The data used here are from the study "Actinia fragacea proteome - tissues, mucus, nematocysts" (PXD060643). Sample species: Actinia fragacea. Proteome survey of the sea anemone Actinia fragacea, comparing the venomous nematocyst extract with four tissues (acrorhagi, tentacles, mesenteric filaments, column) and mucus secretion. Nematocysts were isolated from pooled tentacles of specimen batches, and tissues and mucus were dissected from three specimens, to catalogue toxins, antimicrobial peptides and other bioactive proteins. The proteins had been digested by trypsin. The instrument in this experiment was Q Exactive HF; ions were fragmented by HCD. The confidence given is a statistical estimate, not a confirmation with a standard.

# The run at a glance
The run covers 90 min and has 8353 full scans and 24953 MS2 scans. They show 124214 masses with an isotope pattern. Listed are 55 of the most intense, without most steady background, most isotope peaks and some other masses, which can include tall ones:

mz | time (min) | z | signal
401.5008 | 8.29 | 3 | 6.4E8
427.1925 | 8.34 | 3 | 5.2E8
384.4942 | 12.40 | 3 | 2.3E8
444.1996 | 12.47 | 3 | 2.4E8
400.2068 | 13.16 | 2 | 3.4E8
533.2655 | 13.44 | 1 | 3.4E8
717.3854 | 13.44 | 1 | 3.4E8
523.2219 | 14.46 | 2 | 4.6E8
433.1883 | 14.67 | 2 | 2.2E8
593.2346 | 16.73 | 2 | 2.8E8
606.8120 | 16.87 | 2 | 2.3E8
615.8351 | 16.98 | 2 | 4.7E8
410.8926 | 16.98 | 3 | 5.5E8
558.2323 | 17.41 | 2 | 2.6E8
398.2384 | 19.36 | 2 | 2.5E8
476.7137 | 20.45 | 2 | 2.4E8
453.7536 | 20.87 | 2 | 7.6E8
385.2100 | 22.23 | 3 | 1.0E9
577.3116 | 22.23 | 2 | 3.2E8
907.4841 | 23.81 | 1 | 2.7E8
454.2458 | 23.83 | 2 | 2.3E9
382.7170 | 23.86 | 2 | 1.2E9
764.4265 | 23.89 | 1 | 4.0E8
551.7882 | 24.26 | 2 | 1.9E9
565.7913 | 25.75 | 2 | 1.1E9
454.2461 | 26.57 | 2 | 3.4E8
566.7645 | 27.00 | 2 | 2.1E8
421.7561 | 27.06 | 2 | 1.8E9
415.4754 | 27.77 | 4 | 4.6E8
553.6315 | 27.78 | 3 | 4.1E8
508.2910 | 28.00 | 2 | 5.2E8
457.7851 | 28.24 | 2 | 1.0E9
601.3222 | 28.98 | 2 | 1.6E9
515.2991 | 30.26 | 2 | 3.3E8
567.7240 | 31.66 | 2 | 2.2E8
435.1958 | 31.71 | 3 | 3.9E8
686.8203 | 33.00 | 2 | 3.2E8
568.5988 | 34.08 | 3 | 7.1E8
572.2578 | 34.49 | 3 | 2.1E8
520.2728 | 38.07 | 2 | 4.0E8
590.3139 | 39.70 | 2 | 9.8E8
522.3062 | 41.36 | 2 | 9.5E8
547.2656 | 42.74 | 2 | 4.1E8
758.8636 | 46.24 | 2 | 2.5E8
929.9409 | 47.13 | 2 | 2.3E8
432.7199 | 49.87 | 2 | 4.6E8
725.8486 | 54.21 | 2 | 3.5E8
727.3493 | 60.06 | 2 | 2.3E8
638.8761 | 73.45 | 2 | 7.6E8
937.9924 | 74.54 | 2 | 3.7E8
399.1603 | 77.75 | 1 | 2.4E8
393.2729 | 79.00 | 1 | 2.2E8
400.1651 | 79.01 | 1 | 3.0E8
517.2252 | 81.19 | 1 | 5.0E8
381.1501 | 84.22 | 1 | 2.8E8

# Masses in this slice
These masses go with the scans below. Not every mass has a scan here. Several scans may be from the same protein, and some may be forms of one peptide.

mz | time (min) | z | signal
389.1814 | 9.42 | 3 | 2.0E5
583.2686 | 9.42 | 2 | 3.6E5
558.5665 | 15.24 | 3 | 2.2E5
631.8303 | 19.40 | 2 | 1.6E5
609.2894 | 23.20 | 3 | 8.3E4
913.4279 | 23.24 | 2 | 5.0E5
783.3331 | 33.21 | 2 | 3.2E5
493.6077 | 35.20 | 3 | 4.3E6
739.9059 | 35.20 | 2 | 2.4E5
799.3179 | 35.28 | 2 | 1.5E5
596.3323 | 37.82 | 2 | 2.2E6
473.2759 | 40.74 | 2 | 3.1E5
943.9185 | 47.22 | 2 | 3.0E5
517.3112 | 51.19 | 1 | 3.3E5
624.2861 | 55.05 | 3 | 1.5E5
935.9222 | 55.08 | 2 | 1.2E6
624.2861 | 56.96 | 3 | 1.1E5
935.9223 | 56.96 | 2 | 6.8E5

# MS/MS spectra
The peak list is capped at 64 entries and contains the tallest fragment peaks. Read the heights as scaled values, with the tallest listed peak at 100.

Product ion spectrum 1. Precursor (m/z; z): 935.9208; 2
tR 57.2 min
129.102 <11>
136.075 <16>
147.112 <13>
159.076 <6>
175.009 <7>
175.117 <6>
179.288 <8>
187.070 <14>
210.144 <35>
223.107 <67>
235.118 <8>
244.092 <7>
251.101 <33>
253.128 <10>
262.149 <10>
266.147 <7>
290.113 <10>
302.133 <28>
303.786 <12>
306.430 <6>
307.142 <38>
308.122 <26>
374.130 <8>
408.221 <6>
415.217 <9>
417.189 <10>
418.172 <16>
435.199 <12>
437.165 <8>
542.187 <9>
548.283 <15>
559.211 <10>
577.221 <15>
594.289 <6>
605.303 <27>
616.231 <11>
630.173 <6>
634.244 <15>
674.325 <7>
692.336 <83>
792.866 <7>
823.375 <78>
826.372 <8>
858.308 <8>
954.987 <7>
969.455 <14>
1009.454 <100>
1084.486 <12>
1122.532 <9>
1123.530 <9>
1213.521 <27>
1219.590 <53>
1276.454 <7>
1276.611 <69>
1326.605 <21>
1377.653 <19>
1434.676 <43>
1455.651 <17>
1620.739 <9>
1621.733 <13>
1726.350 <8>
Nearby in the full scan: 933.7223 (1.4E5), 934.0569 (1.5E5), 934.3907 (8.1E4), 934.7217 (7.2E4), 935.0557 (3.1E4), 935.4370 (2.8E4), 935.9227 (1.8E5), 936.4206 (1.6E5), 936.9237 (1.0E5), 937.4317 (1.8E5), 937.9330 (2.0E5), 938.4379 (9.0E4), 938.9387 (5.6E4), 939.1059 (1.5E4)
Fragment annotation:
y1-H2O: 129.102
imm(Y): 136.075
y1: 147.112
int(GT): 159.076
int(GE): 187.070
a2: 223.107
int(GEG): 244.092
b2: 251.101
b3-H2O: 290.113
y2: 307.142
b3: 308.122
y3-H2O: 417.189
y3-NH3: 418.172
y3: 435.199
b4: 437.165
y4: 548.283
b6-H2O: 577.221
y5: 605.303
b7-H2O: 634.244
y6-H2O: 674.325
y6: 692.336
y7: 823.375
y8: 1009.454
y9: 1122.532
y9 M+1: 1123.530
y10: 1219.590
y11: 1276.611
y12: 1377.653
y13: 1434.676
y15: 1620.739
y15 M+1: 1621.733
Likeliest peptide: SYGEGTGPIWMSGLQC[Carbamidomethyl]K
Confidence: very high
Source protein: a variant or close relative of LOW QUALITY PROTEIN: scavenger receptor cysteine-rich domain superfamily protein-like (LOC116287676, A0A6P8H440, Actinia tenebrosa)

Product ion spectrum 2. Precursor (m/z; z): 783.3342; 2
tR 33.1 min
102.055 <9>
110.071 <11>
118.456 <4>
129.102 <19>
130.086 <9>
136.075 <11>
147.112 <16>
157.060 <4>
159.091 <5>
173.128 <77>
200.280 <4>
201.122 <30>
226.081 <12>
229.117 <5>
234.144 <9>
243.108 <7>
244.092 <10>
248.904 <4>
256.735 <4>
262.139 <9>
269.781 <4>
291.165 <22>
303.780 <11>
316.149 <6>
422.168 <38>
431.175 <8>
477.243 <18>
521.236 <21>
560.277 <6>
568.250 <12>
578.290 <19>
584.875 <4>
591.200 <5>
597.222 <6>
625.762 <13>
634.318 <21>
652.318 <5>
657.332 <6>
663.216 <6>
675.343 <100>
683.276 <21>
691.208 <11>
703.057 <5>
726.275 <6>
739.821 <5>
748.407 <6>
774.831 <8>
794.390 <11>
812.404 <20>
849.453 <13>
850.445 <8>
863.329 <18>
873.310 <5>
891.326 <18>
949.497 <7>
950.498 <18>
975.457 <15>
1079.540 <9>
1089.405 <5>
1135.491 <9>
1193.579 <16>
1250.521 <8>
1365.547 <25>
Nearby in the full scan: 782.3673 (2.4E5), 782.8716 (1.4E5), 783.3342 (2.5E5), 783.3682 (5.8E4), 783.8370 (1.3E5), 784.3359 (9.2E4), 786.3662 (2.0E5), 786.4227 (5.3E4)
Fragment annotation:
imm(H): 110.071
y1-H2O: 129.102
y1-NH3: 130.086
imm(Y): 136.075
y1: 147.112
imm(W): 159.091
a2: 173.128
b2: 201.122
int(LD): 229.117
b3: 316.149
b4: 431.175
y5-H2O: 560.277
y9^2: 568.250
y5: 578.290
b5: 591.200
y10^2: 625.762
y6-H2O: 657.332
y6: 675.343
y11^2: 683.276
y12^2: 739.821
y7-H2O: 794.390
y7: 812.404
a7: 863.329
b7-H2O: 873.310
b7: 891.326
y8: 975.457
y9: 1135.491
y10: 1250.521
y11: 1365.547
Likeliest peptide: SLDDC[Carbamidomethyl]YHPAW[Oxidation]GTK
Confidence: low
Close rivals: SLDDC[Carbamidomethyl]YHP[Oxidation]AWGTK (very low)
The doubt is over which residue is modified.
Source protein: a variant or close relative of LOW QUALITY PROTEIN: scavenger receptor cysteine-rich domain superfamily protein-like (LOC116287676, A0A6P8H440, Actinia tenebrosa), if the peptide is right

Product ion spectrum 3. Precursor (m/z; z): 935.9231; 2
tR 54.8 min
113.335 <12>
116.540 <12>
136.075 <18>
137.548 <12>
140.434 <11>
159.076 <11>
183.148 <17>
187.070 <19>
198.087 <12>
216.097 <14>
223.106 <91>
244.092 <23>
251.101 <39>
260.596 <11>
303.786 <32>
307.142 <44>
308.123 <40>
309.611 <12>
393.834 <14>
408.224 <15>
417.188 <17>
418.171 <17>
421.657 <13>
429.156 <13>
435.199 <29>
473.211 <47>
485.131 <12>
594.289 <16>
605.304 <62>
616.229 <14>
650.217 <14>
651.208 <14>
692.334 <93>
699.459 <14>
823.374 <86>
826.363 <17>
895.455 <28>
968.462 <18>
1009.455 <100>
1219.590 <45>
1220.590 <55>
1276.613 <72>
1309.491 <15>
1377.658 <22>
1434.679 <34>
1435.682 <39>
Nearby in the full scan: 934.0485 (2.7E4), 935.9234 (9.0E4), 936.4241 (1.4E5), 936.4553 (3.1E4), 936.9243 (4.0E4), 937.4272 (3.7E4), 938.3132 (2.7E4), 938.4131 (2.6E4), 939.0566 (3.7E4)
The same precursor as scan 1, but 2 min earlier. Recurring here: that scan's y5, y6, y7, y8, y10, y11, y12 and y13.
Fragment annotation:
imm(Y): 136.075
int(GT): 159.076
int(GE): 187.070
int(GTG-H2O): 198.087
int(GTG): 216.097
a2: 223.106
int(GEG): 244.092
b2: 251.101
y2: 307.142
b3: 308.123
y3-H2O: 417.188
y3-NH3: 418.171
y3: 435.199
y5: 605.304
y6: 692.334
y7: 823.374
y8: 1009.455
y10: 1219.590
y10 M+1: 1220.590
y11: 1276.613
y12: 1377.658
y13: 1434.679
y13 M+1: 1435.682
Likeliest peptide: SYGEGTGPIWMSGLQC[Carbamidomethyl]K
Confidence: very high
Source protein: a variant or close relative of LOW QUALITY PROTEIN: scavenger receptor cysteine-rich domain superfamily protein-like (LOC116287676, A0A6P8H440, Actinia tenebrosa)

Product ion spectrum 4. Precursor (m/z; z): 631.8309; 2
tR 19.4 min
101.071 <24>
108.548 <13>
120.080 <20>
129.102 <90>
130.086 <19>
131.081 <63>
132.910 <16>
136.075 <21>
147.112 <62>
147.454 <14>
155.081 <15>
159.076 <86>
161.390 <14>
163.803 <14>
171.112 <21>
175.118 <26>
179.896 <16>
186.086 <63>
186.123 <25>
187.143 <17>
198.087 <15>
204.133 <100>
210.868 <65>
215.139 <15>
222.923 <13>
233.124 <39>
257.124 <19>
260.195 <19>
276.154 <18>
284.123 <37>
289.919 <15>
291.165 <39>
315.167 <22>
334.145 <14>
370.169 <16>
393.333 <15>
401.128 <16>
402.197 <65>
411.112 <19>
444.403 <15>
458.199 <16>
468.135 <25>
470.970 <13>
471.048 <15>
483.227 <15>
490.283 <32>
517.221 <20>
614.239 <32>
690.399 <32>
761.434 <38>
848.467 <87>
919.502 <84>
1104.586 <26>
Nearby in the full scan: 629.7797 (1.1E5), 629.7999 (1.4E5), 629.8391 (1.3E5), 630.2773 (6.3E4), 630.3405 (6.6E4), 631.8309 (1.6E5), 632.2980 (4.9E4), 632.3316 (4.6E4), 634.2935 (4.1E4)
Fragment annotation:
imm(Q): 101.071
y1-H2O: 129.102
y1-NH3: 130.086
a2: 131.081
y1: 147.112
b2: 159.076
b3-H2O: 198.087
int(AGQ): 257.124
y2: 276.154
y4: 490.283
y6: 690.399
y7: 761.434
y8: 848.467
y9: 919.502
y11: 1104.586
Likeliest peptide: SAGQASATVTIEK
Confidence: very high
Source protein: Fasciclin-2-like isoform X1 (LOC116302270, A0A6P8ILU3, Actinia tenebrosa)

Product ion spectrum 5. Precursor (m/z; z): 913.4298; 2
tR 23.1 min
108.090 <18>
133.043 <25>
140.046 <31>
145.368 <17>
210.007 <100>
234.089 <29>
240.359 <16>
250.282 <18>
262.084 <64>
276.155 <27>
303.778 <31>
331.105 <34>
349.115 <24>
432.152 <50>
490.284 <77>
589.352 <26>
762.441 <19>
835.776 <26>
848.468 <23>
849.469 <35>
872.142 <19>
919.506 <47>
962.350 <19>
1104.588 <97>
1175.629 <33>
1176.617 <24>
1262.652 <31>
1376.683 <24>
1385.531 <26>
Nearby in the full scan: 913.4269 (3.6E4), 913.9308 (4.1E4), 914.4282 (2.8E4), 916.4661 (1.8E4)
Compared with scan 4, this peptide measures about 563.20 Da heavier. Shared peaks include scan 4's y2, y4, y8, y9 and y11.
Fragment annotation:
a1: 133.043
a2: 234.089
b2: 262.084
y2: 276.155
b3-H2O: 331.105
b3: 349.115
b4-H2O: 432.152
y4: 490.284
y5: 589.352
y8: 848.468
y9: 919.506
y11: 1104.588
y12: 1175.629
y13: 1262.652
y14: 1376.683
Likeliest peptide: C[Carbamidomethyl]TSTNSAGQASATVTIEK
Confidence: very high
Source protein: Fasciclin-2-like isoform X1 (LOC116302270, A0A6P8ILU3, Actinia tenebrosa)

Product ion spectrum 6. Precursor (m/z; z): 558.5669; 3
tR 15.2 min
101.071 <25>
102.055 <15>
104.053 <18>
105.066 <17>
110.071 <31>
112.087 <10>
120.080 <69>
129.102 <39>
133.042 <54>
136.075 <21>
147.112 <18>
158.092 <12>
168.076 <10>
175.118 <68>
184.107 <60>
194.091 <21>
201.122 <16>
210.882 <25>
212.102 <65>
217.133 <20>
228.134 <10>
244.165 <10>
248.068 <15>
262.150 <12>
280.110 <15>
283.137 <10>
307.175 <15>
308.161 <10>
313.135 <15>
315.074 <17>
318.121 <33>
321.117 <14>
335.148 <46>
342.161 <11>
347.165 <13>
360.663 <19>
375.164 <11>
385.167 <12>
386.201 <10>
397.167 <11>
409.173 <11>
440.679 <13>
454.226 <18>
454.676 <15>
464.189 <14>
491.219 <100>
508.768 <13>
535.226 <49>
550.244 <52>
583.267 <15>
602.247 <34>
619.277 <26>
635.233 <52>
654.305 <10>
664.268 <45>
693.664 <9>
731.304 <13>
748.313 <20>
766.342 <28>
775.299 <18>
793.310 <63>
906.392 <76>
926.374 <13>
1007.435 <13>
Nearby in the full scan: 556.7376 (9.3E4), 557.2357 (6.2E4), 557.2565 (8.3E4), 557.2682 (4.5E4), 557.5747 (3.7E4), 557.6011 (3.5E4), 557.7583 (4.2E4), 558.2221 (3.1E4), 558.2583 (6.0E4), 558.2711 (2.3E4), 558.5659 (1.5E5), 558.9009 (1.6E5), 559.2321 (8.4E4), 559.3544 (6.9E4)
Fragment annotation:
imm(Q): 101.071
imm(M): 104.053
imm(H): 110.071
imm(R-NH3): 112.087
imm(F): 120.080
imm(C(cam)): 133.042
y1-NH3: 158.092
y1: 175.118
b5^2: 318.121
y3: 347.165
y7-NH3^2: 375.164
b7^2: 454.676
y5: 491.219
y6-NH3: 602.247
y6: 619.277
b5: 635.233
b11^2: 664.268
b6: 748.313
y7: 766.342
y8: 926.374
Likeliest peptide: MNHHDIC[Carbamidomethyl]FQGSGDR
Confidence: very high
Source protein: Uncharacterized protein LOC116286648 (LOC116286648, A0A6P8H9C5, Actinia tenebrosa)

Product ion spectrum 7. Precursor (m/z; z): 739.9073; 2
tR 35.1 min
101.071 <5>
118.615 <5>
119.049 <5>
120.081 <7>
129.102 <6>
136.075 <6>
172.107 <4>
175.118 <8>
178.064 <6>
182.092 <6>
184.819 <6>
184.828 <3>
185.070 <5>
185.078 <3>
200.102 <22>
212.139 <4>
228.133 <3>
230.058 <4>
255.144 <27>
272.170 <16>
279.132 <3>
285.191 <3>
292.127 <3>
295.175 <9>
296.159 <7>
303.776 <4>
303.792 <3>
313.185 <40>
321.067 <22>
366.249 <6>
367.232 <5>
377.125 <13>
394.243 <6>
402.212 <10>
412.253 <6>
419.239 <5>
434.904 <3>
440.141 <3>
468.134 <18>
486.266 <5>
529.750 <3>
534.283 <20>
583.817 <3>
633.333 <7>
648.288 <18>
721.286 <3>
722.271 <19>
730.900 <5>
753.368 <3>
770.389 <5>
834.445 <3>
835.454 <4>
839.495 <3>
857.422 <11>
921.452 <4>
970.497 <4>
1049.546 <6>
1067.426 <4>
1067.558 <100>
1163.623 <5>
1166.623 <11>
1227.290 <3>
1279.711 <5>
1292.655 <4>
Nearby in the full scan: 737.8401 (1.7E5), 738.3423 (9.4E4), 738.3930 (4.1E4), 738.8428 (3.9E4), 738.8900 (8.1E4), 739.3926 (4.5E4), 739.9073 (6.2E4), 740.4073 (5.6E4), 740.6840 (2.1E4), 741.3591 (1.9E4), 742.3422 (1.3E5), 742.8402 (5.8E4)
Fragment annotation:
a1: 101.071
imm(F): 120.081
y1-H2O: 129.102
a2: 172.107
b2-H2O: 182.092
b2: 200.102
a3: 285.191
b3-H2O: 295.175
b3-NH3: 296.159
b3: 313.185
b4-H2O: 394.243
b4: 412.253
y6: 486.266
y11^2: 534.283
y12^2: 583.817
y7: 633.333
parent-H2O^2: 730.900
y8-NH3: 753.368
y8: 770.389
y9: 857.422
y10: 970.497
y11-H2O: 1049.546
y11: 1067.558
y12: 1166.623
y13: 1279.711
Likeliest peptide: QALVPISHFGGGPAK
Confidence: very high
Source protein: a variant or close relative of LOW QUALITY PROTEIN: scavenger receptor cysteine-rich domain superfamily protein-like (LOC116287676, A0A6P8H440, Actinia tenebrosa)

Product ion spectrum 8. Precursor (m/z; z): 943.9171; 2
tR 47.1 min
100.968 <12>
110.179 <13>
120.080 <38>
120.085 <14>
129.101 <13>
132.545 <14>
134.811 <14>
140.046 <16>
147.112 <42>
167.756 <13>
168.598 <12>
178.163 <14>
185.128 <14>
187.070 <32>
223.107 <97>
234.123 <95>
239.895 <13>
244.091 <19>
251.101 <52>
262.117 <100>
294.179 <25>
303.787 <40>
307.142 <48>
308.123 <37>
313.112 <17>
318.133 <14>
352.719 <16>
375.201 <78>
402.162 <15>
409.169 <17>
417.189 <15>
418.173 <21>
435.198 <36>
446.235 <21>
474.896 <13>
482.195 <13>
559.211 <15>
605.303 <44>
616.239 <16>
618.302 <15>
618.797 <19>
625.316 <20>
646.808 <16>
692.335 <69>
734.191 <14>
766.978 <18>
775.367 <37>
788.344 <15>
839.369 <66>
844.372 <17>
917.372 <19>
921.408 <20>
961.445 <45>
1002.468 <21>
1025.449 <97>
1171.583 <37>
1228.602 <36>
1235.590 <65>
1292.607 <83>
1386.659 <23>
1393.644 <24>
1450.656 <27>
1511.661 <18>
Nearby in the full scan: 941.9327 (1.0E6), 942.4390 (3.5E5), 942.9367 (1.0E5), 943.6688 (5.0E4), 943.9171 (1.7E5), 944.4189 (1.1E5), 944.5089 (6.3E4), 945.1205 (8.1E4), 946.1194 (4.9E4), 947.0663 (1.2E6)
Compared with scan 3, the neutral mass is about 15.99 Da heavier. Shared peaks include that scan's b2, b3, y2, y3, y5 and y6. Shifted by that mass: that scan's y7 to 839.369, y8 to 1025.449, y10 to 1235.590, y11 to 1292.607, y12 to 1393.644.
Fragment annotation:
y1-H2O: 129.101
y1: 147.112
int(GE): 187.070
a2: 223.107
int(GEG): 244.091
b2: 251.101
y2: 307.142
b3: 308.123
y3-H2O: 417.189
y3-NH3: 418.173
y3: 435.198
y5: 605.303
y10^2: 618.302
y11^2: 646.808
y6: 692.335
y7-CH4SO: 775.367
y7: 839.369
b9-H2O: 844.372
y8-CH4SO: 961.445
y8: 1025.449
y10-CH4SO: 1171.583
y11-CH4SO: 1228.602
y10: 1235.590
y11: 1292.607
y12: 1393.644
Likeliest peptide: SYGEGTGPIWM[Oxidation]SGLQC[Carbamidomethyl]K
Confidence: very high
Source protein: a variant or close relative of LOW QUALITY PROTEIN: scavenger receptor cysteine-rich domain superfamily protein-like (LOC116287676, A0A6P8H440, Actinia tenebrosa)

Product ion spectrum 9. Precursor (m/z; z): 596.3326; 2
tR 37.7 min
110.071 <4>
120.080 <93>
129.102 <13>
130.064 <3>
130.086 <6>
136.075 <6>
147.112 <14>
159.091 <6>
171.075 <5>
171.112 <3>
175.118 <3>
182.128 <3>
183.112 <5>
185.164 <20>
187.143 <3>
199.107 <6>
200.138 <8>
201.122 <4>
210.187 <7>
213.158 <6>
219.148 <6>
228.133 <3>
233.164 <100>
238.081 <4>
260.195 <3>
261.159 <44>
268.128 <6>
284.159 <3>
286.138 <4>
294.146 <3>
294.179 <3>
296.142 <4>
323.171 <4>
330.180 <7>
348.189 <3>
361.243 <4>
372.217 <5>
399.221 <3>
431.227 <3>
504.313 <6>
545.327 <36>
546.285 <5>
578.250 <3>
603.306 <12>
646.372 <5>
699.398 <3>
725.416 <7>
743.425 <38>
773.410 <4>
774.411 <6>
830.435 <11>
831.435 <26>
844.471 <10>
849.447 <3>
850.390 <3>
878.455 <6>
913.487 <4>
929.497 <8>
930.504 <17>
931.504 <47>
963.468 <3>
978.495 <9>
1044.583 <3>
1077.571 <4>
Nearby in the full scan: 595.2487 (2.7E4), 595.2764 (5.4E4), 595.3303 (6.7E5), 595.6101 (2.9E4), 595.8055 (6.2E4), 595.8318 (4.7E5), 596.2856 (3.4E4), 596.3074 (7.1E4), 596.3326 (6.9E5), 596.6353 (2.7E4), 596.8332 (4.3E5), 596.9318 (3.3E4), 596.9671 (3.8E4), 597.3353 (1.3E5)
Fragment annotation:
imm(F): 120.080
y1-H2O: 129.102
y1-NH3: 130.086
y1: 147.112
int(TP-CO): 171.112
int(LS-H2O): 183.112
int(TP): 199.107
int(LS): 201.122
a2: 233.164
y2: 260.195
b2: 261.159
int(STP-H2O): 268.128
int(STP): 286.138
b3-H2O: 330.180
b3: 348.189
y3: 361.243
y7^2: 372.217
int(LSTP): 399.221
b4-H2O: 431.227
y5: 545.327
b5: 546.285
y6: 646.372
y7-H2O: 725.416
y7: 743.425
y8: 844.471
y9-H2O: 913.487
y9: 931.504
y10: 1044.583
Likeliest peptide: FLSTPTPSTLK
Confidence: very high
Source protein: Fasciclin-2-like isoform X1 (LOC116302270, A0A6P8ILU3, Actinia tenebrosa)

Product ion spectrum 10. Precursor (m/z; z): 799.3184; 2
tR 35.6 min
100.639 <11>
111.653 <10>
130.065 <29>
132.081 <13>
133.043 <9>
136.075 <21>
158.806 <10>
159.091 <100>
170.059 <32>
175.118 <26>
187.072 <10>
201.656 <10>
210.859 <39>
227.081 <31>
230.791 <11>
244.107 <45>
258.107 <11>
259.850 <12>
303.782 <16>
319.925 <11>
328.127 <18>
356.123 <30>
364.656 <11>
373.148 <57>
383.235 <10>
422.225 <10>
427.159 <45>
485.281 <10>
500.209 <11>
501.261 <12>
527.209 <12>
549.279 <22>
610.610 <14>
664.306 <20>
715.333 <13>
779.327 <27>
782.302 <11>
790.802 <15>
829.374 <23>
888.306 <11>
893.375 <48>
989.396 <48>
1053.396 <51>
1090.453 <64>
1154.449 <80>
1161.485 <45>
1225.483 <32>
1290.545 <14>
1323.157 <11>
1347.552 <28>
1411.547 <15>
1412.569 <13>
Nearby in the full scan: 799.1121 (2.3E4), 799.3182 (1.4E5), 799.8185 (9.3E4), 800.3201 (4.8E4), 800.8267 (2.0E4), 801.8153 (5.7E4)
Fragment annotation:
imm(C(cam)): 133.043
imm(W): 159.091
y1: 175.118
int(GE): 187.072
b2: 244.107
int(GEA): 258.107
b3: 373.148
y4-CH4SO: 485.281
y8^2: 527.209
y4: 549.279
y5: 664.306
y6-CH4SO: 715.333
y6: 779.327
parent-NH3^2: 790.802
y7-CH4SO: 829.374
y7: 893.375
y8: 1053.396
y9-CH4SO: 1090.453
y9: 1154.449
y10-CH4SO: 1161.485
y10: 1225.483
y12-CH4SO: 1347.552
y12: 1411.547
Likeliest peptide: WGEATC[Carbamidomethyl]NDDNM[Oxidation]LR
Confidence: very high
Source protein: a variant or close relative of LOW QUALITY PROTEIN: scavenger receptor cysteine-rich domain superfamily protein-like (LOC116287676, A0A6P8H440, Actinia tenebrosa)

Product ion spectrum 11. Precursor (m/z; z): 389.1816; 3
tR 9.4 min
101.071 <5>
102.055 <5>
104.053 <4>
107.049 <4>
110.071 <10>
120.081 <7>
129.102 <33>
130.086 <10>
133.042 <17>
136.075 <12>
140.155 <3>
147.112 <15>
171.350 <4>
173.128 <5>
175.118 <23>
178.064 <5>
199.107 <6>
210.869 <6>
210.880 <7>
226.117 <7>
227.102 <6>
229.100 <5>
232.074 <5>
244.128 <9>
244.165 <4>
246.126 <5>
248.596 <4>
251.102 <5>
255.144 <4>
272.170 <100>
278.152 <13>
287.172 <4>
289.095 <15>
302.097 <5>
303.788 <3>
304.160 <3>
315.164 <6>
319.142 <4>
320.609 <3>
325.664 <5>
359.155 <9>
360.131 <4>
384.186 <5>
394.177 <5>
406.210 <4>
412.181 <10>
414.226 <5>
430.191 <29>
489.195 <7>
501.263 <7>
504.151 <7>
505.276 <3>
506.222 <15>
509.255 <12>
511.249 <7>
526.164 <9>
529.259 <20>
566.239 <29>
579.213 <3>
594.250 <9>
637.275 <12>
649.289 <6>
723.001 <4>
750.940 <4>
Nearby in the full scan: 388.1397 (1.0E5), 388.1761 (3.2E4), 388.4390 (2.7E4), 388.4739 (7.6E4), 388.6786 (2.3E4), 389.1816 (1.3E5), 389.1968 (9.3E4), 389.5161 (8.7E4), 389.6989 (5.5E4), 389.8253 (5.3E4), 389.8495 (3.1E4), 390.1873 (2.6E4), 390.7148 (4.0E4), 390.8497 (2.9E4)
Fragment annotation:
imm(Q): 101.071
imm(M): 104.053
y1-H2O: 129.102
y1-NH3: 130.086
imm(C(cam)): 133.042
y1: 147.112
b2-H2O: 226.117
b2-NH3: 227.102
b2: 244.128
y2: 278.152
a3: 287.172
int(DAD): 302.097
b3: 315.164
y5^2: 319.142
int(AC[Carbamidomethyl]Q): 360.131
y3: 406.210
b4-H2O: 412.181
b4: 430.191
a5: 501.263
b5-H2O: 511.249
b5: 529.259
y4: 566.239
y5: 637.275
Likeliest peptide: KDADVAC[Carbamidomethyl]QMK
Confidence: very high
Source protein: a variant or close relative of LOW QUALITY PROTEIN: scavenger receptor cysteine-rich domain superfamily protein-like (LOC116287676, A0A6P8H440, Actinia tenebrosa)

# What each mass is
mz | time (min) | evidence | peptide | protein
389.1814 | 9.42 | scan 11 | KDADVAC[Carbamidomethyl]QMK | a variant or close relative of LOW QUALITY PROTEIN: scavenger receptor cysteine-rich domain superfamily protein-like (A0A6P8H440)
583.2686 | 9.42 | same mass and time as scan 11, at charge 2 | KDADVAC[Carbamidomethyl]QMK | a variant or close relative of LOW QUALITY PROTEIN: scavenger receptor cysteine-rich domain superfamily protein-like (A0A6P8H440)
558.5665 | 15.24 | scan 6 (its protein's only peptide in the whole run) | MNHHDIC[Carbamidomethyl]FQGSGDR | Uncharacterized protein LOC116286648 (A0A6P8H9C5) (rests on one peptide)
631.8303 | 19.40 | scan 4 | SAGQASATVTIEK | Fasciclin-2-like isoform X1 (A0A6P8ILU3)
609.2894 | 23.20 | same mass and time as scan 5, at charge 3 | C[Carbamidomethyl]TSTNSAGQASATVTIEK | Fasciclin-2-like isoform X1 (A0A6P8ILU3)
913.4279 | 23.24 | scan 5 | C[Carbamidomethyl]TSTNSAGQASATVTIEK | Fasciclin-2-like isoform X1 (A0A6P8ILU3)
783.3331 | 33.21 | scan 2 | SLDDC[Carbamidomethyl]YHPAW[Oxidation]GTK (uncertain) | a variant or close relative of LOW QUALITY PROTEIN: scavenger receptor cysteine-rich domain superfamily protein-like (A0A6P8H440), if the peptide is right
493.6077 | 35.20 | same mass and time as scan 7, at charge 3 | QALVPISHFGGGPAK | a variant or close relative of LOW QUALITY PROTEIN: scavenger receptor cysteine-rich domain superfamily protein-like (A0A6P8H440)
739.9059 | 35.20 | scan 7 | QALVPISHFGGGPAK | a variant or close relative of LOW QUALITY PROTEIN: scavenger receptor cysteine-rich domain superfamily protein-like (A0A6P8H440)
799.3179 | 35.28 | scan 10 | WGEATC[Carbamidomethyl]NDDNM[Oxidation]LR | a variant or close relative of LOW QUALITY PROTEIN: scavenger receptor cysteine-rich domain superfamily protein-like (A0A6P8H440)
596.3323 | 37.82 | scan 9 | FLSTPTPSTLK | Fasciclin-2-like isoform X1 (A0A6P8ILU3)
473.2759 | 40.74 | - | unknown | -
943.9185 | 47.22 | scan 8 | SYGEGTGPIWM[Oxidation]SGLQC[Carbamidomethyl]K | a variant or close relative of LOW QUALITY PROTEIN: scavenger receptor cysteine-rich domain superfamily protein-like (A0A6P8H440)
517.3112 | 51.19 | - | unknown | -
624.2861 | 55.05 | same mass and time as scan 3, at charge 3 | SYGEGTGPIWMSGLQC[Carbamidomethyl]K | a variant or close relative of LOW QUALITY PROTEIN: scavenger receptor cysteine-rich domain superfamily protein-like (A0A6P8H440)
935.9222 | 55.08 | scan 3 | SYGEGTGPIWMSGLQC[Carbamidomethyl]K | a variant or close relative of LOW QUALITY PROTEIN: scavenger receptor cysteine-rich domain superfamily protein-like (A0A6P8H440)
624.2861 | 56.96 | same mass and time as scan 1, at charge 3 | SYGEGTGPIWMSGLQC[Carbamidomethyl]K | a variant or close relative of LOW QUALITY PROTEIN: scavenger receptor cysteine-rich domain superfamily protein-like (A0A6P8H440)
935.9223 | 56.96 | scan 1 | SYGEGTGPIWMSGLQC[Carbamidomethyl]K | a variant or close relative of LOW QUALITY PROTEIN: scavenger receptor cysteine-rich domain superfamily protein-like (A0A6P8H440)

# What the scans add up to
- Scans 1, 3, 7, 8, 10 and 11: 4 peptides of LOW QUALITY PROTEIN: scavenger receptor cysteine-rich domain superfamily protein-like (LOC116287676, A0A6P8H440, Actinia tenebrosa) or of its close relatives. Scan 2 may belong here too.
- Scans 4, 5 and 9: 3 peptides of Fasciclin-2-like isoform X1 (LOC116302270, A0A6P8ILU3, Actinia tenebrosa). These scans cover residues 218-228 and 291-308 of its 831 residues.